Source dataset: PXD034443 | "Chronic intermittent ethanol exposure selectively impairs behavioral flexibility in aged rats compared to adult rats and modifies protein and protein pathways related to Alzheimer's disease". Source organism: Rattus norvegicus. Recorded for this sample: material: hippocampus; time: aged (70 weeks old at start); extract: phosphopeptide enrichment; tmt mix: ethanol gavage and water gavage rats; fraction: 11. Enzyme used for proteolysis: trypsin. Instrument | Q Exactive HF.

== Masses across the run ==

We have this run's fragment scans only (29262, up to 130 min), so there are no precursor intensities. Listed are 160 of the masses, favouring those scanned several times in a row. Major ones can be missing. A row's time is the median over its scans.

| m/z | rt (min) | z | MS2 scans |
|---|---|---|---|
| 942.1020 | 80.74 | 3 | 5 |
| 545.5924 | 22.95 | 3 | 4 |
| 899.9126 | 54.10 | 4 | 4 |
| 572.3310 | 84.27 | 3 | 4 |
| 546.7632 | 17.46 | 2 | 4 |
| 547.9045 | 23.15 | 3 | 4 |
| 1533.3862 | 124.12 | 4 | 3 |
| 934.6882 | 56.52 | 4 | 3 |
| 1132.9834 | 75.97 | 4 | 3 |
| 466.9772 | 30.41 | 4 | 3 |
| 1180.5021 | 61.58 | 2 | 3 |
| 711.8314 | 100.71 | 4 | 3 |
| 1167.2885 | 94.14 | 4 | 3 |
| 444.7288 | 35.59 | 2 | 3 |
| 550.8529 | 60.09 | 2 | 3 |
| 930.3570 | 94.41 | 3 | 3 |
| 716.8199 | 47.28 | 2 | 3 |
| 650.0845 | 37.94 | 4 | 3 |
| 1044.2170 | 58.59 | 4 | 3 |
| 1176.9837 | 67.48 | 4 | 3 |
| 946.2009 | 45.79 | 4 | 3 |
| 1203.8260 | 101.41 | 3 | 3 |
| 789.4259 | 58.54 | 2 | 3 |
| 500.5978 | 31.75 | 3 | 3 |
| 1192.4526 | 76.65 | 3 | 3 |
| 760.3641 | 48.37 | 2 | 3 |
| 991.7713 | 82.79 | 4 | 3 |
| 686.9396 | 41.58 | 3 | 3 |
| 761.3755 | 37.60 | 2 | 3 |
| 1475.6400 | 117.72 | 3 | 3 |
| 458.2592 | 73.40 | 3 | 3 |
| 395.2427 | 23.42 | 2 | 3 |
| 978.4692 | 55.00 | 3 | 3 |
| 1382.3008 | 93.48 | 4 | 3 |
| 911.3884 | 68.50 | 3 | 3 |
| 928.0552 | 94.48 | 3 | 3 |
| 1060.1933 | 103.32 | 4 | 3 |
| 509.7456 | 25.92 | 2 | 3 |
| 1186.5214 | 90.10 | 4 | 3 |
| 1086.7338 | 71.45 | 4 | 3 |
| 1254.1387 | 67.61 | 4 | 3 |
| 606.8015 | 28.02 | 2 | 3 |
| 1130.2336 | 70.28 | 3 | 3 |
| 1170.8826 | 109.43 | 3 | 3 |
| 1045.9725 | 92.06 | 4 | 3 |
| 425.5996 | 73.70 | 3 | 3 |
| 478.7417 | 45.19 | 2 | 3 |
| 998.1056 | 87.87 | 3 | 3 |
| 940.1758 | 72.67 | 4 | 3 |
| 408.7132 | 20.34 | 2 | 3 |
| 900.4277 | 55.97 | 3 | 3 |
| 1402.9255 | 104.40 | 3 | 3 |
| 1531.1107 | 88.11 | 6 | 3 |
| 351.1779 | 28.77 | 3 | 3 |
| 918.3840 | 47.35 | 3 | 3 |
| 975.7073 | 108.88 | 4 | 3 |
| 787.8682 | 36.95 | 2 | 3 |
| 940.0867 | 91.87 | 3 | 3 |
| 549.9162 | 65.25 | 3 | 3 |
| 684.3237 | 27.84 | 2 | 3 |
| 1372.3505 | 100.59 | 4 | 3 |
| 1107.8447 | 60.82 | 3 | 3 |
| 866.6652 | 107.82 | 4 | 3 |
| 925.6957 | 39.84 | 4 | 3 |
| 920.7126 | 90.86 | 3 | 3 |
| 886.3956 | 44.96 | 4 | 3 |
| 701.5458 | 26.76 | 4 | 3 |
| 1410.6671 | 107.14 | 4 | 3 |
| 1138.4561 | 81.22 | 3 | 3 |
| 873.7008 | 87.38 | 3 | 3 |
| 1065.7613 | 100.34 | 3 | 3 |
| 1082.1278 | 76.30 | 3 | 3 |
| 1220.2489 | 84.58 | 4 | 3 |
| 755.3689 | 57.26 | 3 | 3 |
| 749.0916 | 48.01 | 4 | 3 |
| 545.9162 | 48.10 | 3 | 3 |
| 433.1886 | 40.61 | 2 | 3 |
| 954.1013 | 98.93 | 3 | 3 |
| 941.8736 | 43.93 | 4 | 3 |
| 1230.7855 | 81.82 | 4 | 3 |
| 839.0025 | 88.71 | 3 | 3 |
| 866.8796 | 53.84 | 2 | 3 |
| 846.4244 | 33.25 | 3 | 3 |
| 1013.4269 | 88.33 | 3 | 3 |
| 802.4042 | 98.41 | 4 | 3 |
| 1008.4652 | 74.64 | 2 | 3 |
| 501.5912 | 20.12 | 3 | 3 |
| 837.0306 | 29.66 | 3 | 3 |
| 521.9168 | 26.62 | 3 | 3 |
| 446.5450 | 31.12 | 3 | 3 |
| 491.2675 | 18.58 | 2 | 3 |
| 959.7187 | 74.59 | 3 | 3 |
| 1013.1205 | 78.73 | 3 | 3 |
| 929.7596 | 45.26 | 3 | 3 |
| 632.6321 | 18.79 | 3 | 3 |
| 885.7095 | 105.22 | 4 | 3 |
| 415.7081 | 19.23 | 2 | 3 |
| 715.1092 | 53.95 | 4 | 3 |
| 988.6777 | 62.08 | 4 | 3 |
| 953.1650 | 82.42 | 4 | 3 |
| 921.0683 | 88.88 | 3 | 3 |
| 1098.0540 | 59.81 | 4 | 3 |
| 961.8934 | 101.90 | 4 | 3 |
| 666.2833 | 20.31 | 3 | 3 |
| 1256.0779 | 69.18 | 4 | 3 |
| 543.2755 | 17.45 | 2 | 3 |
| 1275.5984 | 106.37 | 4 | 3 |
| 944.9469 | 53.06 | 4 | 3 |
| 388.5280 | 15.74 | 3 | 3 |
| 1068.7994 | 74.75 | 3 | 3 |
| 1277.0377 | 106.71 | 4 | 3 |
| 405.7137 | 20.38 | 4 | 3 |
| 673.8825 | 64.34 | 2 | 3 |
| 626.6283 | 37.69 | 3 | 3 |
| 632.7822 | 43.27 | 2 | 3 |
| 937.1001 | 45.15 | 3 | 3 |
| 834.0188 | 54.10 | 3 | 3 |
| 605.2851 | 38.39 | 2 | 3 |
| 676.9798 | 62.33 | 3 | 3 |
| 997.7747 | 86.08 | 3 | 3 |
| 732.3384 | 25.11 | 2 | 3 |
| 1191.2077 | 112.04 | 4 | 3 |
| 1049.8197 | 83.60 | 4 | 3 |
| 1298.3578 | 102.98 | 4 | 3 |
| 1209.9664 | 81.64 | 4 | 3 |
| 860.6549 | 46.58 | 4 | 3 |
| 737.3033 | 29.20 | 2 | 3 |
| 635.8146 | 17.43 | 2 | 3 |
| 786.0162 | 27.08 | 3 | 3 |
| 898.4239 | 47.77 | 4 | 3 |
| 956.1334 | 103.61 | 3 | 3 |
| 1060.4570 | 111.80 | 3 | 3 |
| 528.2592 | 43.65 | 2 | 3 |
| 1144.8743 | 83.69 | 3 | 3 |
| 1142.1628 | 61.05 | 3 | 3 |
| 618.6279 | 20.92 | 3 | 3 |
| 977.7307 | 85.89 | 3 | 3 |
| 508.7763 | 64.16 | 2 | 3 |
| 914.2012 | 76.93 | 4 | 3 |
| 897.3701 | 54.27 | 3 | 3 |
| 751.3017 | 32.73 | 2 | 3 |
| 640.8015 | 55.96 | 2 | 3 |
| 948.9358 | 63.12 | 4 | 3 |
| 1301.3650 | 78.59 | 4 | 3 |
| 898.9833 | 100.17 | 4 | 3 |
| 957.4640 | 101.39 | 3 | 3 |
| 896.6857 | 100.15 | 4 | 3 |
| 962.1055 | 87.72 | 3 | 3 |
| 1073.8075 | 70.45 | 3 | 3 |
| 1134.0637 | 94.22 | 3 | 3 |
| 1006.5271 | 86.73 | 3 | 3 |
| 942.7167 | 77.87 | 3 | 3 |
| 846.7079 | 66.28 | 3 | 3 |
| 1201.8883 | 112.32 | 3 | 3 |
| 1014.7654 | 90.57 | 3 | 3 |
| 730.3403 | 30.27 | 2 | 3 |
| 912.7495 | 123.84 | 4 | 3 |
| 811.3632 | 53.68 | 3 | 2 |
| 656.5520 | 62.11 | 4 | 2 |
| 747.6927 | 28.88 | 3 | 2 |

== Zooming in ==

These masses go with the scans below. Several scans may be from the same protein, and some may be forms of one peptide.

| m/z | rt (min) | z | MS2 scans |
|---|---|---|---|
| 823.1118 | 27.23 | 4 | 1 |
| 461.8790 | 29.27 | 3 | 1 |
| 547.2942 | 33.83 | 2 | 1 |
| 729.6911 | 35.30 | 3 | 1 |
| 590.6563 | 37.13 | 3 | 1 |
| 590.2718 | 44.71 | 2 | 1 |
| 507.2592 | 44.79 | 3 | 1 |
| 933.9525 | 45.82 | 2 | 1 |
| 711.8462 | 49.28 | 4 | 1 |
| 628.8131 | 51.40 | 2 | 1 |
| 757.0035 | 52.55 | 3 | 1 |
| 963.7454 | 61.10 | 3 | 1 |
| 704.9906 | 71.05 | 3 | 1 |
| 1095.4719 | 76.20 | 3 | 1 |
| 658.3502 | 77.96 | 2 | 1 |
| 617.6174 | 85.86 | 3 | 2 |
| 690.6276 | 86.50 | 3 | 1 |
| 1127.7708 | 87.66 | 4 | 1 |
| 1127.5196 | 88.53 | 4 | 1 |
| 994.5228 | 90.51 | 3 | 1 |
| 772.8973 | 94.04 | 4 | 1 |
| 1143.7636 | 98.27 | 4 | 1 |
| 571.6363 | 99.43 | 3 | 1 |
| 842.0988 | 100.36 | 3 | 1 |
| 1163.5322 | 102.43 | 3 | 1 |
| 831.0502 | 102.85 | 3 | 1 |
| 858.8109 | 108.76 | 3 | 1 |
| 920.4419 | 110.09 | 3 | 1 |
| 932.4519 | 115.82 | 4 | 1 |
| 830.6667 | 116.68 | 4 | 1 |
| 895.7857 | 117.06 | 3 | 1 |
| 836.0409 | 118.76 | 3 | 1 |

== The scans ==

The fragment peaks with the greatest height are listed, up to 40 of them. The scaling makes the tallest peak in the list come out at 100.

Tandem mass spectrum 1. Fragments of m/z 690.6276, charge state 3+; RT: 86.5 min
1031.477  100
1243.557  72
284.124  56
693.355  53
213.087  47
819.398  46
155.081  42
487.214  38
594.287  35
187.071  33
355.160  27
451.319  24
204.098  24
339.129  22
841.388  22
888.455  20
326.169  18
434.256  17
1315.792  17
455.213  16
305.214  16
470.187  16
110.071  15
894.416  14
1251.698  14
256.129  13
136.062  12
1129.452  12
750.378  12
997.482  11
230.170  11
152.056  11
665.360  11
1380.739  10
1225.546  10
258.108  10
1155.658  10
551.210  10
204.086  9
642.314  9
Marked peaks: int(PG) (155.08), y2-NH3 (187.07), y2 (204.10), int(PD) (213.09), int(GEA) (258.11), int(EPG) (284.12), intact tag (305.21), int(PDL) (326.17), int(PGEA) (355.16), b1 (434.26), int(PDLE) (455.21), y5-NH3 (470.19), y5 (487.21), b2 (594.29), a3 (665.36), b3 (693.36), b4 (750.38), b5-H3PO4 (819.40), b7-H3PO4 (1031.48), b7 (1129.45), b9-H3PO4 (1243.56)
Call: [+304.2071]-EC[+57.0215]VGS[+79.9663]PDPDLEPGEAN
Assignment confidence: 99%
From: GRIP1-associated protein 1 (Gripap1, Q9JHZ4)

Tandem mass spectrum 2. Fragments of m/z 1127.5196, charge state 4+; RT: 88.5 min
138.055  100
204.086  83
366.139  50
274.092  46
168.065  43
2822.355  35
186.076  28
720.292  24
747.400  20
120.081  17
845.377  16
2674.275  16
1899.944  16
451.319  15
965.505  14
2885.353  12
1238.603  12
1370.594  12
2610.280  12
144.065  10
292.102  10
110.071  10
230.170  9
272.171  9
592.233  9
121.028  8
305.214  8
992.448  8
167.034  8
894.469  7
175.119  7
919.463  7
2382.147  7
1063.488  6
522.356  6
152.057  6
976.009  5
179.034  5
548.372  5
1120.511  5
Marked peaks: imm H (110.07), imm F (120.08), y1 (175.12), intact tag (305.21), y4 (592.23), y5 (720.29), b4-H3PO4 (747.40), b4 (845.38), b5-H3PO4 (894.47), b6-H3PO4 (965.51), b5 (992.45), b6 (1063.49), b9-H3PO4 (1238.60), y12-CH4SO (1370.59), y14-CH4SO (1899.94), y22-CH4SO (2610.28), y22 (2674.28), y24 (2885.35)
Call: [+304.2071]-MS[+79.9663]LEFATGDGTQPNGGLSHTGTPK[+304.2071]PAGVQM[+15.9949]DQPC[+57.0215]C[+57.0215]R
Assignment confidence: 90%
From: Endophilin-A1 (Sh3gl2, O35179)

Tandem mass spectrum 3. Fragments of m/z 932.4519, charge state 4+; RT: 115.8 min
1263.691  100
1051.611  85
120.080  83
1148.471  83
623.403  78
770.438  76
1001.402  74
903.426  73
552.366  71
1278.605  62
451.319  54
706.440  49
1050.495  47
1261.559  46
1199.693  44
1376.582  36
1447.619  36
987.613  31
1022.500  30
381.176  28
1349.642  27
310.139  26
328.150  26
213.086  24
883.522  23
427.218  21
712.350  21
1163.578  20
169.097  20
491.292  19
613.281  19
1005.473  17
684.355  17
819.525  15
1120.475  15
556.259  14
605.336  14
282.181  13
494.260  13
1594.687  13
Marked peaks: imm F (120.08), int(PA) (169.10), int(PD) (213.09), int(PAI) (282.18), int(PDP) (310.14), int(PTE) (328.15), int(PDPA) (381.18), int(PTEV) (427.22), y1 (451.32), b1 (491.29), int(PDPAI) (494.26), y2 (552.37), int(PTEVE) (556.26), b2 (605.34), int(PTEVEG) (613.28), y3 (623.40), y4-CH4SO (706.44), y4 (770.44), y5-CH4SO (819.53), y5 (883.52), b5-H3PO4 (903.43), y7-CH4SO (987.61), b5 (1001.40), b6-H3PO4 (1050.50), y7 (1051.61), a6 (1120.48), b6 (1148.47), b7-H3PO4 (1163.58), y9-CH4SO (1199.69), b7 (1261.56), y9 (1263.69), b8-H3PO4 (1278.61), b9-H3PO4 (1349.64), b8 (1376.58), b9 (1447.62), b10 (1594.69)
Call: [+304.2071]-WNS[+79.9663]NDFIDAFASPTEVEGVPDPAIM[+15.9949]ATK[+304.2071]
Assignment confidence: 99%
From: Membrane-associated phosphatidylinositol transfer protein 1 (Pitpnm1, Q5U2N3)

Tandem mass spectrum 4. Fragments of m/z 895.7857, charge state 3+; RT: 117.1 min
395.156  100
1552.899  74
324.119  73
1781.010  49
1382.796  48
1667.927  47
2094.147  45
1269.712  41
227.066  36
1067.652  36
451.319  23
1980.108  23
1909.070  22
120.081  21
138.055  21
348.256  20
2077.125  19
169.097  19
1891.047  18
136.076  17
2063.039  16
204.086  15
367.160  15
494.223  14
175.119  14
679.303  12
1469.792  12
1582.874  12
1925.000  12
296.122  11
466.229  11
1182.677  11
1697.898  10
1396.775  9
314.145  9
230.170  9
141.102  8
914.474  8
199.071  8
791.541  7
Marked peaks: imm F (120.08), int(PA-CO) (141.10), int(PA) (169.10), y1 (175.12), b2-H3PO4 (227.07), int(NAQ) (314.15), b3-H3PO4 (324.12), b4-H3PO4 (395.16), b5-H3PO4 (494.22), b7-H3PO4 (679.30), y4 (791.54), y6 (1067.65), y7 (1182.68), y8 (1269.71), y9 (1382.80), y11 (1552.90), y12 (1667.93), y13 (1781.01), y14-H2O (1891.05), y14 (1909.07), y15 (1980.11), y16-NH3 (2077.13), y16 (2094.15)
Call: [+42.0106]-S[+79.9663]DPAVNAQLDGIISDFEALK[+304.2071]R
Assignment confidence: 99%
From: Septin-9 (Septin9, A6HL12)

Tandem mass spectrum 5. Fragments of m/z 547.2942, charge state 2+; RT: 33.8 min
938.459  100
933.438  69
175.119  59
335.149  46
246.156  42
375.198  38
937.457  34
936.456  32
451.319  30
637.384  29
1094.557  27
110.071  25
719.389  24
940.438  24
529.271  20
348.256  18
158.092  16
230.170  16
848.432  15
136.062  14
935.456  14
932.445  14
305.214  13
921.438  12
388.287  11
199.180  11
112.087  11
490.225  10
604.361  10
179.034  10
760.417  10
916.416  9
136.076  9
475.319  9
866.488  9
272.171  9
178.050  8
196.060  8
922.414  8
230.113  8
Marked peaks: imm R-NH3 (112.09), y1-NH3 (158.09), y1 (175.12), y2 (246.16), intact tag (305.21), y3 (375.20), b2 (475.32), y4 (490.23), b3 (604.36), b4 (719.39), b5 (848.43)
Call: [+304.2071]-GIEDEAR
Assignment confidence: 98%
From: Membrane-associated phosphatidylinositol transfer protein 1 (Pitpnm1, Q5U2N3)

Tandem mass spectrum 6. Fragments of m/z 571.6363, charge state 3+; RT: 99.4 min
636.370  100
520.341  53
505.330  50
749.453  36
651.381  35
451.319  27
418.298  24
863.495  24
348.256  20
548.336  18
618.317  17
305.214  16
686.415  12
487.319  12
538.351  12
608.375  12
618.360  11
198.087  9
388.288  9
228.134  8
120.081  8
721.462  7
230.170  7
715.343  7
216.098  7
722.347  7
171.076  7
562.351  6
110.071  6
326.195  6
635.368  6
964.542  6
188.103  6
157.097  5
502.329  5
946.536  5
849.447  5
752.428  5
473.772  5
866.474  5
Marked peaks: int(NT-CO) (188.10), int(NT-H2O) (198.09), int(NT) (216.10), int(IN) (228.13), intact tag (305.21), y3-H3PO4++ (326.20), b1 (418.30), y1 (451.32), b2-H2O (487.32), b2 (505.33), y2-H3PO4 (520.34), a3 (608.38), y2 (618.32), b3-H2O (618.36), b3 (636.37), y3-H3PO4 (651.38), a4 (721.46), b4 (749.45), y4-H3PO4 (752.43), b5 (863.50), y5-H3PO4 (866.47), b6-H2O (946.54), b6 (964.54)
Call: [+304.2071]-LSMINTMS[+79.9663]K[+304.2071]
Assignment confidence: 99%
From: Endophilin-A1 (Sh3gl2, O35179)

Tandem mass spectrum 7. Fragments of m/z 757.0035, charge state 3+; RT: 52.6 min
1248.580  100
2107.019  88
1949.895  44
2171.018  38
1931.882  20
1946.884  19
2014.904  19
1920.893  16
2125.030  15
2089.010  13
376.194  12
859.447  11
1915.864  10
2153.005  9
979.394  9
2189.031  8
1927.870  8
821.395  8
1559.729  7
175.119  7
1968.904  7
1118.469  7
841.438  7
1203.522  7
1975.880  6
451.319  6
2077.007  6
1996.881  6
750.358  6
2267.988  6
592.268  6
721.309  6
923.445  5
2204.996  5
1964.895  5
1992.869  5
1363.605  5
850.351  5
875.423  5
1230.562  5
Marked peaks: y1 (175.12), y4 (376.19), y6 (592.27), y7 (721.31), y8 (850.35), b6-H3PO4 (923.45), y9 (979.39), y10-NH3 (1118.47), y11-H2O (1230.56), y11 (1248.58), y12 (1363.61), y14-CH4SO (1559.73)
Call: [+304.2071]-S[+79.9663]SSLM[+15.9949]DIREEESEGGSR
Assignment confidence: 50%
Competing matches: [+304.2071]-SS[+79.9663]SLM[+15.9949]DIREEESEGGSR - 30%; [+304.2071]-SSS[+79.9663]LM[+15.9949]DIREEESEGGSR - 20%
The fragments leave the site open.
From: Alsin (Als2, P0C5Y8)

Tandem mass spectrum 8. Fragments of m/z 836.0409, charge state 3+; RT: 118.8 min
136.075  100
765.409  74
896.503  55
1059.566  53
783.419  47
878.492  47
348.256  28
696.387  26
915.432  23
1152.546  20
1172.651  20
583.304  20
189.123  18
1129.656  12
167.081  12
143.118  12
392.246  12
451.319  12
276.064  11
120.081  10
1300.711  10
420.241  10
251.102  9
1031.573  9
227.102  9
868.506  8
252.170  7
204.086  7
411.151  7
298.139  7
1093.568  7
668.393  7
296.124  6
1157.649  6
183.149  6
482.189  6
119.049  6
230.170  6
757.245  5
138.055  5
Marked peaks: imm Y (136.08), y2 (189.12), int(PE) (227.10), int(C[+57.0215]D) (276.06), int(PEA) (298.14), a1 (392.25), b1 (420.24), b2 (583.30), a3 (668.39), b3 (696.39), b4-H2O (765.41), b4 (783.42), a5 (868.51), b5-H2O (878.49), b5 (896.50), a6 (1031.57), b6 (1059.57), b7 (1172.65), b8 (1300.71)
Call: [+304.2071]-DYLSLYLQDS[+79.9663]PEAC[+57.0215]DYGL
Assignment confidence: 95%
Competing matches: [+304.2071]-DYLSLYLQDSPEAC[+57.0215]DY[+79.9663]GL - 5%
The fragments leave the site open.
From: Glutathione S-transferase omega-1 (Gsto1, Q9Z339)

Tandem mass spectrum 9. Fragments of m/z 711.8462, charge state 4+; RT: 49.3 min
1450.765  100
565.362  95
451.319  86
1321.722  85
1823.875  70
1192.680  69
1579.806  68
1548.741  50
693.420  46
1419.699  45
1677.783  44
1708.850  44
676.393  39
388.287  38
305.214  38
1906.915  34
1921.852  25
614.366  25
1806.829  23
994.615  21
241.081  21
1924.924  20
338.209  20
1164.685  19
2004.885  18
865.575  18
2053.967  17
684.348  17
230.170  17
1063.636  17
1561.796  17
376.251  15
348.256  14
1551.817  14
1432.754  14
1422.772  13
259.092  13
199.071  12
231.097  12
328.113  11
Marked peaks: int(TE) (231.10), int(EE-H2O) (241.08), int(EE) (259.09), intact tag (305.21), a1 (348.26), b1 (376.25), y1 (451.32), y2 (565.36), y3-NH3 (676.39), y3 (693.42), b3 (865.58), b4 (994.62), b5-H3PO4 (1063.64), b6-H3PO4 (1192.68), b7-H3PO4 (1321.72), b7 (1419.70), b8-H3PO4 (1450.77), b8 (1548.74), b9-H3PO4 (1579.81), b9 (1677.78), b10-H3PO4 (1708.85), b10 (1806.83), b11-H3PO4 (1823.88), b11 (1921.85), b12-H3PO4 (1924.92), b12-H2O (2004.89), b13-H3PO4 (2053.97)
Call: [+304.2071]-AGK[+304.2071]ES[+79.9663]EEEEEDTEQNK[+304.2071]
Assignment confidence: 98%
From: Nucleolar and coiled-body phosphoprotein 1 (Nolc1, P41777)

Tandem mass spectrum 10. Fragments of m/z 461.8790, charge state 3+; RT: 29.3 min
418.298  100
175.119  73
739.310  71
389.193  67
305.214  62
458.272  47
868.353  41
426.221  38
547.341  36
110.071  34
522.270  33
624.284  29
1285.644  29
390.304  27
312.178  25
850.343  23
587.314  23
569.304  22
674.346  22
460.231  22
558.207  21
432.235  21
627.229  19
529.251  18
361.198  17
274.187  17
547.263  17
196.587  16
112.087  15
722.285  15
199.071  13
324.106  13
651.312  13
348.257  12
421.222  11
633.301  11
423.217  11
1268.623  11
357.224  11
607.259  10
Marked peaks: imm H (110.07), imm R-NH3 (112.09), y1 (175.12), intact tag (305.21), y2 (312.18), a1 (390.30), b1 (418.30), y3 (426.22), b2 (547.34), y5-H3PO4 (624.28), y6-H3PO4 (739.31), y7-H3PO4 (868.35)
Call: [+304.2071]-LEDS[+79.9663]ENHR
Assignment confidence: 99%
From: Rho guanine nucleotide exchange factor 7 (Arhgef7, A0A8I6AP31)

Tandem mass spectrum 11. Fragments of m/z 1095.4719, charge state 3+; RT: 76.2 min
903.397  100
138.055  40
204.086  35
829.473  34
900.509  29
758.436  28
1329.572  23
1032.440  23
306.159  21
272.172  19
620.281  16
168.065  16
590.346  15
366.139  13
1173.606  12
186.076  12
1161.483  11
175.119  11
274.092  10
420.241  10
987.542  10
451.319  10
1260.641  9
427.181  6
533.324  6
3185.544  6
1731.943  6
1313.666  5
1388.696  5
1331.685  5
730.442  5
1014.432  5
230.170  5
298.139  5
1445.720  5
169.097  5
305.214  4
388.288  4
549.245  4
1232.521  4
Marked peaks: int(PA) (169.10), y1 (175.12), int(PAE) (298.14), intact tag (305.21), y2 (306.16), b1 (420.24), int(PAEE) (427.18), b2 (533.32), y4 (549.25), b3 (590.35), y5 (620.28), a5 (730.44), b5 (758.44), b6 (829.47), b7 (900.51), y8 (903.40), b8 (987.54), y9-H2O (1014.43), y9 (1032.44), y10 (1161.48), b10 (1173.61), y11 (1232.52), b11 (1260.64), b12-H2O (1313.67), y12 (1329.57), b12 (1331.69), b13 (1388.70), b14 (1445.72)
Call: [+304.2071]-DLGPAAASGESAGGGGGGS[+79.9663]DPAEEPGEAQDMR
Assignment confidence: 99%
From: Rho guanine nucleotide exchange factor 17 (Arhgef17, A0A8I5ZRV8)

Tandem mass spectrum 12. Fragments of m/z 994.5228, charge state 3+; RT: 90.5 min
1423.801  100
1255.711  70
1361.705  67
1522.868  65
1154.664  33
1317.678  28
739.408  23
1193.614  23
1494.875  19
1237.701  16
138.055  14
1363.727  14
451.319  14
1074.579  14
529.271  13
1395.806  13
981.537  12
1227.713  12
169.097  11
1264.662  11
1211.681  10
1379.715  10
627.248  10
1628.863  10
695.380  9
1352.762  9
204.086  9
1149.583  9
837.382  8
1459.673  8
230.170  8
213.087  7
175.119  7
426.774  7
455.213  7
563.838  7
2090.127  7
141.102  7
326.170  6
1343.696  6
Marked peaks: int(PA-CO) (141.10), int(PA) (169.10), y1 (175.12), int(PD) (213.09), int(PDL) (326.17), b2++ (426.77), int(PDLE) (455.21), y5-H3PO4 (529.27), y5 (627.25), y7-H3PO4 (739.41), y7 (837.38), y9-H3PO4 (981.54), b5 (1154.66), y11-H3PO4 (1193.61), a6 (1227.71), b6-H2O (1237.70), b6 (1255.71), b7 (1352.76), y13-H3PO4 (1361.71), a8 (1395.81), b8 (1423.80), y13 (1459.67), a9 (1494.88), b9 (1522.87), y16-H3PO4 (1628.86)
Call: [+304.2071]-K[+304.2071]DSSQTPAVPAPDLEPIPSTS[+79.9663]R
Assignment confidence: 45%
Competing matches: [+304.2071]-K[+304.2071]DSSQTPAVPAPDLEPIPS[+79.9663]TSR - 35%; [+304.2071]-K[+304.2071]DSSQTPAVPAPDLEPIPST[+79.9663]SR - 20%
The fragments leave the site open.
From: Multiple PDZ domain protein (Mpdz, O55164)

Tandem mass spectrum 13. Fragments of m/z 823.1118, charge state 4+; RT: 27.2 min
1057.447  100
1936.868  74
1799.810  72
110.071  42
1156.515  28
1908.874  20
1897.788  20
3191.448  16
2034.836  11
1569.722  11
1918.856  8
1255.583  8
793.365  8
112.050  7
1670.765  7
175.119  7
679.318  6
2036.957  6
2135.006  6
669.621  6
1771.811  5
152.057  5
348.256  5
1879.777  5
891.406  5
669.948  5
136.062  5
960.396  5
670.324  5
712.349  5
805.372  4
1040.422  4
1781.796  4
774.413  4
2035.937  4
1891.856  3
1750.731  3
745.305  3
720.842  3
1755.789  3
Marked peaks: imm H (110.07), y1 (175.12), a1 (348.26), b11-H3PO4++ (720.84), y6 (745.31), y8 (960.40), y9-NH3 (1040.42), y9 (1057.45), y10 (1156.52), y11 (1255.58), b12-H3PO4 (1569.72), b13-H3PO4 (1670.77), b13-H2O (1750.73), b14-H3PO4 (1799.81), b14-H2O (1879.78), b14 (1897.79), b15-H3PO4 (1936.87), b15 (2034.84), b16-H3PO4 (2035.94), b16-H3PO4 isotope (2036.96), b17-H3PO4 (2135.01)
Call: [+304.2071]-AES[+79.9663]GRN[+0.9840]HGESQETEHVVPSQSEC[+57.0215]HGR
Assignment confidence: 60%
Competing matches: [+304.2071]-AES[+79.9663]GRNHGESQ[+0.9840]ETEHVVPSQSEC[+57.0215]HGR - 25%
From: Family with sequence similarity 13, member C (Fam13c, A0ABK0LGU6)

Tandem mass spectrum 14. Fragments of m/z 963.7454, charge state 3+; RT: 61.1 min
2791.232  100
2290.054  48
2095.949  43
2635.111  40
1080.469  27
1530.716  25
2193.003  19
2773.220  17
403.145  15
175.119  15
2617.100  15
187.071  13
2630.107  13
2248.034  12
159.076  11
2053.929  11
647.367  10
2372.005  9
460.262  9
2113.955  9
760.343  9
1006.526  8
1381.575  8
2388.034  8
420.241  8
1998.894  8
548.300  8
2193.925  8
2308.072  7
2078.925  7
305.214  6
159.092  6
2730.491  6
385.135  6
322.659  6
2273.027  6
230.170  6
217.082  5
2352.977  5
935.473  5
Marked peaks: imm W (159.09), y1 (175.12), intact tag (305.21), y5-H3PO4++ (322.66), b1 (420.24), y3 (460.26), b2 (548.30), b3 (647.37), b7 (935.47), y9-H3PO4 (1080.47), y11-H3PO4 (1381.58), y22-H3PO4 (2372.01), b22-H3PO4 (2617.10)
Call: [+304.2071]-DQVSGSGASSTEWDTGYDS[+79.9663]DERR
Assignment confidence: 90%
From: Fibroblast growth factor receptor substrate 2 (Frs2, A0A8I6A9E6)

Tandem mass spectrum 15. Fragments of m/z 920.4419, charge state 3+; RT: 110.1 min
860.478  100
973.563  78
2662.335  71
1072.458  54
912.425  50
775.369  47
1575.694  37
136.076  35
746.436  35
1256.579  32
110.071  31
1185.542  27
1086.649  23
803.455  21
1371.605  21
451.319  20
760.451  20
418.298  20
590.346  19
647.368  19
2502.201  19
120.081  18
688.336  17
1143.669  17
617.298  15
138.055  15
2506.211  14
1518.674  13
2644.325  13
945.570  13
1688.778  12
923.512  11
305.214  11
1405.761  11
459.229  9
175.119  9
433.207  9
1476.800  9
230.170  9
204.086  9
Marked peaks: imm H (110.07), imm F (120.08), y1 (175.12), intact tag (305.21), b1 (418.30), int(LGFD) (433.21), y5-H3PO4 (459.23), b3 (590.35), y7-H3PO4 (617.30), b4 (647.37), y8-H3PO4 (688.34), b5 (746.44), y9-H3PO4 (775.37), b6 (803.46), b7 (860.48), y10-H3PO4 (912.43), a8 (945.57), b8 (973.56), y11-H3PO4 (1072.46), b9 (1086.65), b10 (1143.67), y12-H3PO4 (1185.54), y13-H3PO4 (1256.58), y14-H3PO4 (1371.61), b12 (1405.76), b13 (1476.80), y15-H3PO4 (1518.67), y16-H3PO4 (1575.69), y17-H3PO4 (1688.78)
Call: [+304.2071]-IGDGVGGILGFDALC[+57.0215]HSASAGTGS[+79.9663]R
Assignment confidence: 55%
Competing matches: [+304.2071]-IGDGVGGILGFDALC[+57.0215]HSASAGT[+79.9663]GSR - 35%; [+304.2071]-IGDGVGGILGFDALC[+57.0215]HSAS[+79.9663]AGTGSR - 10%
The fragments leave the site open.
From: Membrane-associated phosphatidylinositol transfer protein 1 (Pitpnm1, Q5U2N3)

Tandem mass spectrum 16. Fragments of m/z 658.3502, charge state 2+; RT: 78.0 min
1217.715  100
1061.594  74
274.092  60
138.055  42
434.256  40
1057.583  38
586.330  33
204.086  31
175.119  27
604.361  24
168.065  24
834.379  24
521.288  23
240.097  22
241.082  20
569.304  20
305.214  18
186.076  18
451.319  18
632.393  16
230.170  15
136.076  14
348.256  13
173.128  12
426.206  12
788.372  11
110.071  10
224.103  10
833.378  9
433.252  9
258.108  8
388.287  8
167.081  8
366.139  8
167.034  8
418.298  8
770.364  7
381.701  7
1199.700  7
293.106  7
Marked peaks: y1 (175.12), intact tag (305.21), b1 (418.30), y5-H3PO4 (586.33), b3 (632.39)
Call: [+304.2071]-LVDTLS[+79.9663]QR
Assignment confidence: 25%
Competing matches: [+304.2071]-LVDT[+79.9663]LSQR - 20%
The fragments leave the site open.
From: Septin-9 (Septin9, A6HL12), if the peptide is right

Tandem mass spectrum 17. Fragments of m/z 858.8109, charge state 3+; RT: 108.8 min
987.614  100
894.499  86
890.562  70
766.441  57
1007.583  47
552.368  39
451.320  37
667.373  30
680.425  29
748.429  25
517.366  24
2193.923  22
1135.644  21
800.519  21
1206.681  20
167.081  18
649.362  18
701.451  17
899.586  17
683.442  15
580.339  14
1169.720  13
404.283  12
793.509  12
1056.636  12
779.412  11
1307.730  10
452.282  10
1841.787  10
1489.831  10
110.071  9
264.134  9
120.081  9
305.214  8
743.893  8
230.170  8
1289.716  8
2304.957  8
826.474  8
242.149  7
Marked peaks: imm F (120.08), int(QI) (242.15), intact tag (305.21), y1 (451.32), b1 (452.28), y2 (552.37), b2 (580.34), b3-H2O (649.36), b3 (667.37), y3 (680.43), b4-H2O (748.43), b4 (766.44), y4 (793.51), y5 (890.56), b5 (894.50), y6 (987.61), b6 (1007.58), y7-H3PO4 (1056.64), b7 (1135.64), y8-H3PO4 (1169.72), b8 (1206.68), b9-H2O (1289.72), b9 (1307.73), b11-H3PO4 (1489.83)
Call: [+304.2071]-FQSVQIQATLS[+79.9663]PPLQTK[+304.2071]
Assignment confidence: 99%
From: ATP-dependent RNA helicase DHX29 (Dhx29, D3ZHW0)

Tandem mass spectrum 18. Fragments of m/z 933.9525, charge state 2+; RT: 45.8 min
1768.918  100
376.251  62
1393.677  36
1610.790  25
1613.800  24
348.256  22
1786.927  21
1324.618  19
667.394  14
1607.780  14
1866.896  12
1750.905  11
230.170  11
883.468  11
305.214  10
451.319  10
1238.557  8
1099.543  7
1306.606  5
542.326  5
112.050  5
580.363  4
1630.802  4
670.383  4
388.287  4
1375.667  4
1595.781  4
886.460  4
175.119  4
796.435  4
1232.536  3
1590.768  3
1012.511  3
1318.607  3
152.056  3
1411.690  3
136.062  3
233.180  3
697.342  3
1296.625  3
Marked peaks: intact tag (305.21), a1 (348.26), b1 (376.25), y1 (451.32), b3-H3PO4 (542.33), y2 (580.36), y3 (667.39), b4-H3PO4 (670.38), y10-H3PO4++ (697.34), y4 (796.44), y5 (883.47), b6-H3PO4 (886.46), y6 (1012.51), y7 (1099.54), y9-H3PO4 (1296.63), b10-H3PO4 (1318.61), y10-H3PO4 (1393.68), precursor (1866.90)
Call: [+304.2071]-APS[+79.9663]QSESESEK[+304.2071]
Assignment confidence: 99%
From: Multiple PDZ domain protein (Mpdz, O55164)

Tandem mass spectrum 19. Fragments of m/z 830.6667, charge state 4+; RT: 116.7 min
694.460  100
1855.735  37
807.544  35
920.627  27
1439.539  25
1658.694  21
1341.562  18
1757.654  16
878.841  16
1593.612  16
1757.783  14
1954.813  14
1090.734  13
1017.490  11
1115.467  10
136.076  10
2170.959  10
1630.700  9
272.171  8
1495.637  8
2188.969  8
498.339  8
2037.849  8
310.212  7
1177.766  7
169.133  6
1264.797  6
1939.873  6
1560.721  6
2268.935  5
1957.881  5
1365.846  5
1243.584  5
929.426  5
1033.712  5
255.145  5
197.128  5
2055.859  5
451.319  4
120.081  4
Marked peaks: imm Y (136.08), int(PV-CO) (169.13), int(PV) (197.13), y2-NH3 (255.15), y2 (272.17), int(LPV) (310.21), y4 (498.34), y6 (694.46), y7 (807.54), b12++ (878.84), y8 (920.63), y9 (1033.71), y10 (1090.73), b17++ (1115.47), y11 (1177.77), y12 (1264.80), b9-H3PO4 (1341.56), y13 (1365.85), b9 (1439.54), b11-H3PO4 (1495.64), b11 (1593.61), b12-H3PO4 (1658.69), b13 (1855.74), b14 (1954.81), b15-H3PO4 (1957.88), b15-H2O (2037.85), b15 (2055.86), b18-H3PO4 (2188.97), b18-H2O (2268.94)
Call: [+304.2071]-S[+79.9663]DSRSES[+79.9663]PEPGYVVTSSGLLLPVLLPR
Assignment confidence: 40%
Competing matches: [+304.2071]-SDSRS[+79.9663]ES[+79.9663]PEPGYVVTSSGLLLPVLLPR - 20%; [+304.2071]-SDS[+79.9663]RSES[+79.9663]PEPGYVVTSSGLLLPVLLPR - 20%; [+304.2071]-S[+79.9663]DSRS[+79.9663]ESPEPGYVVTSSGLLLPVLLPR - 10%
The fragments leave the site open.
From: Alsin (Als2, P0C5Y8)

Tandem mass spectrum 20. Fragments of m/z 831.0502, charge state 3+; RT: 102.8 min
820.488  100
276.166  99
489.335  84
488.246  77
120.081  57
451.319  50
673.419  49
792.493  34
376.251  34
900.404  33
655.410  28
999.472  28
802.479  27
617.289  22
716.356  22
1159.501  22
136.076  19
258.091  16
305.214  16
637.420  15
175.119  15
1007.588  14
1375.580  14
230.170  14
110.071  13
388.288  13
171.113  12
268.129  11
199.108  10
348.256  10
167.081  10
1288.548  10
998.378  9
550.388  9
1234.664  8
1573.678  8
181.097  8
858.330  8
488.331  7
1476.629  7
Marked peaks: imm F (120.08), int(PT-CO) (171.11), y1 (175.12), int(PT-H2O) (181.10), int(PT) (199.11), y2 (276.17), intact tag (305.21), a1 (348.26), b1 (376.25), y4 (488.25), b2 (489.34), y5 (617.29), b4-H2O (655.41), b4 (673.42), y6 (716.36), a5 (792.49), b5-H2O (802.48), b5 (820.49), y8-H3PO4 (900.40), y8 (998.38), y9-H3PO4 (999.47), y10-H3PO4 (1159.50), b9 (1234.66), y11-H3PO4 (1288.55), y12-H3PO4 (1375.58), y13-H3PO4 (1476.63), y14-H3PO4 (1573.68)
Call: [+304.2071]-ALPSFPTSEC[+57.0215]VS[+79.9663]DVEPDTR
Assignment confidence: 99%
From: ATP-dependent RNA helicase DDX54 (Ddx54, D3ZHY6)

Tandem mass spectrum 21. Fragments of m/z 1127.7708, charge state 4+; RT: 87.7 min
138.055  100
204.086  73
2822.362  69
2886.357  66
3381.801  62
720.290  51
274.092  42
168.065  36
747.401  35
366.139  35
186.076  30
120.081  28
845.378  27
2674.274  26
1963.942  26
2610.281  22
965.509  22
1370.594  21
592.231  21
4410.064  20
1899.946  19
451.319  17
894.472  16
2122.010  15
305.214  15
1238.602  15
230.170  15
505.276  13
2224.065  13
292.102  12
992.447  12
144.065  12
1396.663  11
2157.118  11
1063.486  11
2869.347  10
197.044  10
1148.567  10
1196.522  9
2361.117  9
Relative to scan 2, this peptide measures about 1.00 Da heavier. Recurring here: that scan's b4, b5, b6, y4, y5 and y22. Shifted by that mass: scan 2's y24 to 2886.36.
Marked peaks: imm F (120.08), intact tag (305.21), b2-H3PO4 (505.28), y4 (592.23), y5 (720.29), b4-H3PO4 (747.40), b4 (845.38), b5-H3PO4 (894.47), b6-H3PO4 (965.51), b5 (992.45), b6 (1063.49), b9-H3PO4 (1238.60), y12-CH4SO (1370.59), b11-H3PO4 (1396.66), y14-CH4SO (1899.95), y14 (1963.94), y16 (2122.01), y22-CH4SO (2610.28), y22 (2674.27), y24-CH4SO (2822.36), y24-NH3 (2869.35), y24 (2886.36)
Call: [+304.2071]-MS[+79.9663]LEFATGDGTQPN[+0.9840]GGLSHTGTPK[+304.2071]PAGVQM[+15.9949]DQPC[+57.0215]C[+57.0215]R
Assignment confidence: 90%
From: Endophilin-A1 (Sh3gl2, O35179)

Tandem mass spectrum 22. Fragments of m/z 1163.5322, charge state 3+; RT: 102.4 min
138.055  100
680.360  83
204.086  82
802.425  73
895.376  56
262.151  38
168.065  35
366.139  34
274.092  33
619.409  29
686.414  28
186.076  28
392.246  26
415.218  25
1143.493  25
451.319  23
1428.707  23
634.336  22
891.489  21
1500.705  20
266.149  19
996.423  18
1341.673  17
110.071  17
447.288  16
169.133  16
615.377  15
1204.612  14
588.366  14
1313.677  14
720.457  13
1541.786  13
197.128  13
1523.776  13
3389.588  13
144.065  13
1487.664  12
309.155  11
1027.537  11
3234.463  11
Marked peaks: imm H (110.07), y2 (262.15), b1 (392.25), b3 (588.37), b6-H3PO4 (891.49), y7 (895.38), y8 (996.42), y9 (1143.49), b9-H3PO4 (1204.61), b10-H3PO4 (1341.67), b11-H3PO4 (1428.71), y13 (1487.66), b12-H3PO4 (1541.79)
Call: [+304.2071]-SPVSFS[+79.9663]PTDHSLSTSSGSSIFTPEYEDSR
Assignment confidence: 70%
Competing matches: [+304.2071]-SPVS[+79.9663]FSPTDHSLSTSSGSSIFTPEYEDSR - 20%
The fragments leave the site open.
From: mitogen-activated protein kinase kinase kinase (Map3k2, F1M9D0)

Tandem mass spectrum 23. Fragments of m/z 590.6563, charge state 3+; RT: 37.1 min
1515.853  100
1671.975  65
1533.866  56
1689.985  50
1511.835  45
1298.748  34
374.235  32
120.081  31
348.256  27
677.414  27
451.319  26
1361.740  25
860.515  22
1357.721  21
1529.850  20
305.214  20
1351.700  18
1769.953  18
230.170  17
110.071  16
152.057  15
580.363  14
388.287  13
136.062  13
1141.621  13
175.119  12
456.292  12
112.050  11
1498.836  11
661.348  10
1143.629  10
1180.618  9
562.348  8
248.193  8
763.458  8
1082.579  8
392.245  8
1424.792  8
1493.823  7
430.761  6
Marked peaks: intact tag (305.21), y6++ (430.76), y1 (451.32), y5 (763.46), y6 (860.52), y10 (1298.75), precursor (1769.95)
Call: [+304.2071]-S[+79.9663]PANRPPASGK[+304.2071]
Assignment confidence: 90%
From: Proline rich 36 (Prr36, D3ZUH5)

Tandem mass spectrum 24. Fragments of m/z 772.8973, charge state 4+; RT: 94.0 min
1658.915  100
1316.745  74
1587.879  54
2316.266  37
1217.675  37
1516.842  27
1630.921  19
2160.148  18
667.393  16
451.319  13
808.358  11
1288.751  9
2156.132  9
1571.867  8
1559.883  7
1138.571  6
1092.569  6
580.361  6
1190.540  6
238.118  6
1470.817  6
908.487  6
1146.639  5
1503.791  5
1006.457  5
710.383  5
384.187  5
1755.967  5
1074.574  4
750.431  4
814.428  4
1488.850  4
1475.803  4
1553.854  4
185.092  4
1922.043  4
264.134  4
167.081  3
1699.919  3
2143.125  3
Marked peaks: int(PS-H2O) (167.08), int(PS) (185.09), y1 (451.32), y2 (580.36), y3 (667.39), y4-CH4SO (750.43), y4 (814.43), y8-H3PO4 (1138.57), a11 (1488.85), b11 (1516.84), a12 (1559.88), b12 (1587.88), a13 (1630.92), b13 (1658.92), b14 (1755.97), b16-H3PO4 (1922.04)
Call: [+304.2071]-ALLTWRPTSGEAAPPS[+79.9663]PSAM[+15.9949]SEK[+304.2071]
Assignment confidence: 75%
Competing matches: [+304.2071]-ALLTWRPTSGEAAPPSPS[+79.9663]AM[+15.9949]SEK[+304.2071] - 10%
The fragments leave the site open.
From: Brefeldin A-inhibited guanine nucleotide-exchange protein 1 (Arfgef1, D4A631)

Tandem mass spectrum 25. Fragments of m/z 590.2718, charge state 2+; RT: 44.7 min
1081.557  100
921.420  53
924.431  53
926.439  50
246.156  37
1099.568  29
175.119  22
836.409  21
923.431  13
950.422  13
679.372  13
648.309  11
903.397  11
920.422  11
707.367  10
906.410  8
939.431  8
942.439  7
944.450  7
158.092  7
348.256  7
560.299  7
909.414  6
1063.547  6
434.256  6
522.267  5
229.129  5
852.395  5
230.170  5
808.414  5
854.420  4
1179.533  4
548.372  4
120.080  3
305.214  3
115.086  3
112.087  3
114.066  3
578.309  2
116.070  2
Marked peaks: imm R-NH3 (112.09), imm F (120.08), y1-NH3 (158.09), y1 (175.12), y2-NH3 (229.13), y2 (246.16), intact tag (305.21), b1 (434.26), y4 (522.27), b3-H3PO4 (560.30), y6-H3PO4 (648.31), b4-H3PO4 (707.37), b5-H3PO4 (836.41), precursor (1179.53)
Call: [+304.2071]-EGS[+79.9663]FEAR
Assignment confidence: 99%
From: 1-phosphatidylinositol 4,5-bisphosphate phosphodiesterase gamma-1 (Plcg1, P10686)

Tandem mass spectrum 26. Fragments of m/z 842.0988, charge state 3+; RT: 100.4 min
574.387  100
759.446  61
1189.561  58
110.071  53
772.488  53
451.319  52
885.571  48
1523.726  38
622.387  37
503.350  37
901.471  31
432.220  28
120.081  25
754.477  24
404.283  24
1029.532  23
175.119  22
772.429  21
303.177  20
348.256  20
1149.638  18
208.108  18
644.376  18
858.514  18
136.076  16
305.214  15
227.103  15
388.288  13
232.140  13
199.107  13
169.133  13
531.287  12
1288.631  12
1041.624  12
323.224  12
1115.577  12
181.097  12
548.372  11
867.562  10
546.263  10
Marked peaks: y1 (175.12), int(PT-H2O) (181.10), int(PT) (199.11), y2 (232.14), y3 (303.18), intact tag (305.21), b1 (404.28), y4 (432.22), b2 (503.35), y5 (531.29), b3 (574.39), y6 (644.38), b5-H2O (754.48), y7 (772.43), b5 (772.49), b6-H2O (867.56), b6 (885.57), y8 (901.47), y9 (1029.53), b8-H3PO4 (1041.62), y10 (1189.56), y11 (1288.63)
Call: [+304.2071]-VVAPTISS[+79.9663]PVC[+57.0215]QEQLVEAGR
Assignment confidence: 90%
Competing matches: [+304.2071]-VVAPTIS[+79.9663]SPVC[+57.0215]QEQLVEAGR - 10%
The fragments leave the site open.
From: Talin 1 (Tln1, G3V852)

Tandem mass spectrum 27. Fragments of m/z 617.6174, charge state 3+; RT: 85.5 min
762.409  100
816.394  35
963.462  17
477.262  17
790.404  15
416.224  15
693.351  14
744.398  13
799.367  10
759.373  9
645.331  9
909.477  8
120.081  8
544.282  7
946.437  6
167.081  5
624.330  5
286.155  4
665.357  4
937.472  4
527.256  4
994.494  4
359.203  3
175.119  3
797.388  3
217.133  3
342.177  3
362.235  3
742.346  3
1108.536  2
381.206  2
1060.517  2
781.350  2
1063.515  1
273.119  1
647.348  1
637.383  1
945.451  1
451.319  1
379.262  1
Marked peaks: imm F (120.08), y1 (175.12), int(GNT) (273.12), y3-NH3 (342.18), y3 (359.20), b1 (362.24), y4 (416.22), b2 (477.26), y5-NH3 (527.26), y5 (544.28), b3 (624.33), y6 (645.33), b4-H3PO4 (693.35), y7-NH3 (742.35), y7 (759.37), b5-H3PO4 (790.40), y8-NH3 (799.37), y8 (816.39), b6-H3PO4 (937.47), y9-H2O (945.45), y9-NH3 (946.44), y9 (963.46), b7-H3PO4 (994.49), y10 (1060.52), b8-H3PO4 (1108.54)
Call: [+304.2071]-GDFS[+79.9663]PFGNTQGPSR
Assignment confidence: 99%
From: Rab3 GTPase-activating protein non-catalytic subunit (Rab3gap2, Q5U1Z0)

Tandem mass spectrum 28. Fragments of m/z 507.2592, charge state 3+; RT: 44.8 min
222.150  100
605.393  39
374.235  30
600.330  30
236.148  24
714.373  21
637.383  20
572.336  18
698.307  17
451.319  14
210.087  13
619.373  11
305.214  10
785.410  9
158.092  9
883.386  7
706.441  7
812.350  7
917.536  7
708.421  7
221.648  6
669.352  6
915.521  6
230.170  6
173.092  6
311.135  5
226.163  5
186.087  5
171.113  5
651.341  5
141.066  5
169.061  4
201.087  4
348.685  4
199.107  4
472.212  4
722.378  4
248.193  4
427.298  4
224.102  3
Marked peaks: y1++ (226.16), intact tag (305.21), y1 (451.32), b1 (472.21), b3-H3PO4 (600.33), y3-H2O (619.37), y3 (637.38), b3 (698.31), y4 (708.42), b4-H3PO4 (714.37), b5-H3PO4 (785.41), b4 (812.35), b5 (883.39)
Call: [+304.2071]-S[+79.9663]PENAEGK[+304.2071]
Assignment confidence: 99%
From: High mobility group nucleosome-binding domain-containing protein 3 (Hmgn3, A0ABK0LI31)

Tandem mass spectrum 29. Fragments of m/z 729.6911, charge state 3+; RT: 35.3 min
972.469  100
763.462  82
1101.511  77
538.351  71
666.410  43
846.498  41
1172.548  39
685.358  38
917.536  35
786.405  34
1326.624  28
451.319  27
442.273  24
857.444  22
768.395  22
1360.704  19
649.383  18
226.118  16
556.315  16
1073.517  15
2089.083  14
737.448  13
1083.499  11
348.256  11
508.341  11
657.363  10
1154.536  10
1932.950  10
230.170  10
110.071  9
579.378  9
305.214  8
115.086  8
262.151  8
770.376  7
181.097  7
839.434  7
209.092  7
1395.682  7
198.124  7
Marked peaks: imm H (110.07), int(PQ-CO) (198.12), int(PQ) (226.12), intact tag (305.21), b1 (442.27), y1 (451.32), y2 (538.35), b2 (556.32), y3-NH3 (649.38), a3 (657.36), y3 (666.41), b3 (685.36), y4 (763.46), b4-H2O (768.40), b4 (786.41), b5-H2O (839.43), y5-H3PO4 (846.50), b5 (857.44), y6-H3PO4 (917.54), b6 (972.47), a7 (1073.52), b7-H2O (1083.50), b7 (1101.51), b8-H2O (1154.54), b8 (1172.55), b10-H3PO4 (1326.62)
Call: [+304.2071]-HNETADEAAT[+79.9663]PQSK[+304.2071]
Assignment confidence: 99%
From: Nucleolar and coiled-body phosphoprotein 1 (Nolc1, P41777)

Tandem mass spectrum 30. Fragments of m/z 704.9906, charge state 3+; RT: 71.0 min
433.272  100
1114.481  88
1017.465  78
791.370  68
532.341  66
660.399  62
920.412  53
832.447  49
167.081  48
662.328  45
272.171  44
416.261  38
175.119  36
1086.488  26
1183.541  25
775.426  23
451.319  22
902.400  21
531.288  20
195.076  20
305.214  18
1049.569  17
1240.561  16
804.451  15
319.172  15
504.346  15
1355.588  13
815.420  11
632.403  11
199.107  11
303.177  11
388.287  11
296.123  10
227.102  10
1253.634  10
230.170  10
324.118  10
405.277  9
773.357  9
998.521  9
Marked peaks: y1 (175.12), int(PE-CO) (199.11), int(PE) (227.10), y2 (303.18), intact tag (305.21), a1 (405.28), y3 (416.26), b1 (433.27), a2 (504.35), y4 (531.29), b2 (532.34), a3 (632.40), b3 (660.40), y5 (662.33), y6-H2O (773.36), b4 (775.43), y6 (791.37), a5 (804.45), b5-NH3 (815.42), b5 (832.45), y7-H2O (902.40), y7 (920.41), b7-H3PO4 (998.52), y8 (1017.47), y9-H3PO4 (1086.49), y10-H3PO4 (1183.54), y11-H3PO4 (1240.56), y12-H3PO4 (1355.59)
Call: [+304.2071]-QVQN[+0.9840]GPS[+79.9663]PEEMDIQR
Assignment confidence: 90%
From: Ena/VASP-like protein (Evl, O08719)

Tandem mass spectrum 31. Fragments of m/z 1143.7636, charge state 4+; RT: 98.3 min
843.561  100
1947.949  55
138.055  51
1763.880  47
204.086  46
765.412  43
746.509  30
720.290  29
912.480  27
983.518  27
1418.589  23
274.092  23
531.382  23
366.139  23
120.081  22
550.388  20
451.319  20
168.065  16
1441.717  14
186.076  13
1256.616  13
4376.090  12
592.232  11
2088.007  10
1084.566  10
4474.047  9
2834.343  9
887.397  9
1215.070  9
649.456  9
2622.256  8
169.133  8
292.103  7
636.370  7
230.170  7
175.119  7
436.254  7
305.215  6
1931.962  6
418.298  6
Marked peaks: imm F (120.08), y1 (175.12), intact tag (305.22), b1 (436.25), y4 (592.23), b3 (636.37), y5 (720.29), b4 (765.41), b5 (912.48), b6 (983.52), b7 (1084.57), b9 (1256.62), y12 (1418.59), y14 (1947.95), y16-H3PO4 (2088.01)
Call: [+304.2071]-MSLEFATGDGTQPNGGLS[+79.9663]HTGT[+79.9663]PK[+304.2071]PAGVQMDQPC[+57.0215]C[+57.0215]R as its M+1 isotope
Assignment confidence: 30%
Competing matches: [+304.2071]-MSLEFATGDGTQPN[+0.9840]GGLS[+79.9663]HT[+79.9663]GTPK[+304.2071]PAGVQMDQPC[+57.0215]C[+57.0215]R - 25%; [+304.2071]-MSLEFATGDGT[+79.9663]QPNGGLSHTGT[+79.9663]PK[+304.2071]PAGVQMDQPC[+57.0215]C[+57.0215]R as its M+1 isotope - 15%; [+304.2071]-MSLEFATGDGTQPNGGLSHT[+79.9663]GT[+79.9663]PK[+304.2071]PAGVQMDQPC[+57.0215]C[+57.0215]R as its M+1 isotope - 10%
From: Endophilin-A1 (Sh3gl2, O35179), if the peptide is right

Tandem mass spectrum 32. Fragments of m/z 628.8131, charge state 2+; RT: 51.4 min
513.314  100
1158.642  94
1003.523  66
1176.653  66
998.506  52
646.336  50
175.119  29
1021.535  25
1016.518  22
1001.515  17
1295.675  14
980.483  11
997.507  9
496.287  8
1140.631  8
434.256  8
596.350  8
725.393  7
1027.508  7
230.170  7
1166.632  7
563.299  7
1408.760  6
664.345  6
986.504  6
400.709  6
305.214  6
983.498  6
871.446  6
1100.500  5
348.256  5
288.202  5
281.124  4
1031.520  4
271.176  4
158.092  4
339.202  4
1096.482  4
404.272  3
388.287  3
Marked peaks: y1-NH3 (158.09), y1 (175.12), y2-NH3 (271.18), y2 (288.20), intact tag (305.21), int(PGAL) (339.20), b1 (434.26), y5-NH3 (496.29), y5 (513.31), b2 (563.30), y6-H3PO4 (596.35), b3-H3PO4 (646.34), y7-H3PO4 (725.39), b6-H3PO4 (871.45)
Call: [+304.2071]-EET[+79.9663]PGALR
Assignment confidence: 99%
From: Rab3 GTPase-activating protein non-catalytic subunit (Rab3gap2, Q5U1Z0)

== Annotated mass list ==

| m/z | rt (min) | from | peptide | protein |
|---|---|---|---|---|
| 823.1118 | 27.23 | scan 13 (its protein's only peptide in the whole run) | [+304.2071]-AES[+79.9663]GRN[+0.9840]HGESQETEHVVPSQSEC[+57.0215]HGR (uncertain) | Fam13c (rests on one peptide) |
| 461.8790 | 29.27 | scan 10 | [+304.2071]-LEDS[+79.9663]ENHR | Arhgef7 |
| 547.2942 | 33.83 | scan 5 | [+304.2071]-GIEDEAR | Pitpnm1 |
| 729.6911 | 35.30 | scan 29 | [+304.2071]-HNETADEAAT[+79.9663]PQSK[+304.2071] | Nolc1 |
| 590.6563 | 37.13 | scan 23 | [+304.2071]-S[+79.9663]PANRPPASGK[+304.2071] | Prr36 |
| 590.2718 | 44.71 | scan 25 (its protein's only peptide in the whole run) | [+304.2071]-EGS[+79.9663]FEAR | Plcg1 (rests on one peptide) |
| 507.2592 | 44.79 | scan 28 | [+304.2071]-S[+79.9663]PENAEGK[+304.2071] | Hmgn3 |
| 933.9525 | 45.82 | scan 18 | [+304.2071]-APS[+79.9663]QSESESEK[+304.2071] | Mpdz |
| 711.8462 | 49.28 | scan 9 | [+304.2071]-AGK[+304.2071]ES[+79.9663]EEEEEDTEQNK[+304.2071] | Nolc1 |
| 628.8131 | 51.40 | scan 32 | [+304.2071]-EET[+79.9663]PGALR | Rab3gap2 |
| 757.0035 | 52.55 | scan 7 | [+304.2071]-S[+79.9663]SSLM[+15.9949]DIREEESEGGSR (site uncertain) | Als2 |
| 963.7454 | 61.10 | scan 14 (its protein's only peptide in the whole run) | [+304.2071]-DQVSGSGASSTEWDTGYDS[+79.9663]DERR | Frs2 (rests on one peptide) |
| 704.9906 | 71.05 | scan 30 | [+304.2071]-QVQN[+0.9840]GPS[+79.9663]PEEMDIQR | Evl |
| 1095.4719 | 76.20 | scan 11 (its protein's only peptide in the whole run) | [+304.2071]-DLGPAAASGESAGGGGGGS[+79.9663]DPAEEPGEAQDMR | Arhgef17 (rests on one peptide) |
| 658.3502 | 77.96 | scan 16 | [+304.2071]-LVDTLS[+79.9663]QR (only a guess) | Septin9, if the peptide is right |
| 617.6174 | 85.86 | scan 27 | [+304.2071]-GDFS[+79.9663]PFGNTQGPSR | Rab3gap2 |
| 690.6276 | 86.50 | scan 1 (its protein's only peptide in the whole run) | [+304.2071]-EC[+57.0215]VGS[+79.9663]PDPDLEPGEAN | Gripap1 (rests on one peptide) |
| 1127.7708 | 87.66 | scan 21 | [+304.2071]-MS[+79.9663]LEFATGDGTQPN[+0.9840]GGLSHTGTPK[+304.2071]PAGVQM[+15.9949]DQPC[+57.0215]C[+57.0215]R | Sh3gl2 |
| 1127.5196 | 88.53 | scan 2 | [+304.2071]-MS[+79.9663]LEFATGDGTQPNGGLSHTGTPK[+304.2071]PAGVQM[+15.9949]DQPC[+57.0215]C[+57.0215]R | Sh3gl2 |
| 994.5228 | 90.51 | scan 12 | [+304.2071]-K[+304.2071]DSSQTPAVPAPDLEPIPSTS[+79.9663]R (site uncertain) | Mpdz |
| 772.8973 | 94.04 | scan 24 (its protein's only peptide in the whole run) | [+304.2071]-ALLTWRPTSGEAAPPS[+79.9663]PSAM[+15.9949]SEK[+304.2071] (site uncertain) | Arfgef1 (rests on one peptide) |
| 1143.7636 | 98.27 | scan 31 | [+304.2071]-MSLEFATGDGTQPNGGLS[+79.9663]HTGT[+79.9663]PK[+304.2071]PAGVQMDQPC[+57.0215]C[+57.0215]R as its M+1 isotope (only a guess) | Sh3gl2, if the peptide is right |
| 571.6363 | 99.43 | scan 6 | [+304.2071]-LSMINTMS[+79.9663]K[+304.2071] | Sh3gl2 |
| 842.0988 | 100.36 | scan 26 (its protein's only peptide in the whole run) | [+304.2071]-VVAPTISS[+79.9663]PVC[+57.0215]QEQLVEAGR (site uncertain) | Tln1 (rests on one peptide) |
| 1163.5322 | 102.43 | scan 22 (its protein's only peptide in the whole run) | [+304.2071]-SPVSFS[+79.9663]PTDHSLSTSSGSSIFTPEYEDSR (site uncertain) | Map3k2 (rests on one peptide) |
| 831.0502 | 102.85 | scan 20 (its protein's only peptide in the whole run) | [+304.2071]-ALPSFPTSEC[+57.0215]VS[+79.9663]DVEPDTR | Ddx54 (rests on one peptide) |
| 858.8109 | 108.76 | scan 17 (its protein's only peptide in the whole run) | [+304.2071]-FQSVQIQATLS[+79.9663]PPLQTK[+304.2071] | Dhx29 (rests on one peptide) |
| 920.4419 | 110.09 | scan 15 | [+304.2071]-IGDGVGGILGFDALC[+57.0215]HSASAGTGS[+79.9663]R (site uncertain) | Pitpnm1 |
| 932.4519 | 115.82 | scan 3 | [+304.2071]-WNS[+79.9663]NDFIDAFASPTEVEGVPDPAIM[+15.9949]ATK[+304.2071] | Pitpnm1 |
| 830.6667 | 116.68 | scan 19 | [+304.2071]-S[+79.9663]DSRSES[+79.9663]PEPGYVVTSSGLLLPVLLPR (site uncertain) | Als2 |
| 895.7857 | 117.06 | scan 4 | [+42.0106]-S[+79.9663]DPAVNAQLDGIISDFEALK[+304.2071]R | Septin9 |
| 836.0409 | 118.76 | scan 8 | [+304.2071]-DYLSLYLQDS[+79.9663]PEAC[+57.0215]DYGL (site uncertain) | Gsto1 |

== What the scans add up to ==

- Scans 2, 6 and 21: 2 peptides of Endophilin-A1 (Sh3gl2, O35179). These scans cover residues 68-76 and 261-296 of its 352 residues. Scan 31 may belong here too.
- Scans 3, 5 and 15: 3 peptides of Membrane-associated phosphatidylinositol transfer protein 1 (Pitpnm1, Q5U2N3). These scans cover residues 371-405 and 562-586 of its 1242 residues.
- Scans 7 and 19: 2 peptides of Alsin (Als2, P0C5Y8). These scans cover residues 458-474 and 1452-1478 of its 1651 residues.
- Scans 9 and 29: 2 peptides of Nucleolar and coiled-body phosphoprotein 1 (Nolc1, P41777). These scans cover residues 563-578 and 593-606 of its 704 residues.
- Scans 12 and 18: 2 peptides of Multiple PDZ domain protein (Mpdz, O55164). These scans cover residues 1268-1278 and 1569-1590 of its 2054 residues.
- Scans 27 and 32: 2 peptides of Rab3 GTPase-activating protein non-catalytic subunit (Rab3gap2, Q5U1Z0). These scans cover residues 27-34 and 445-458 of its 1386 residues.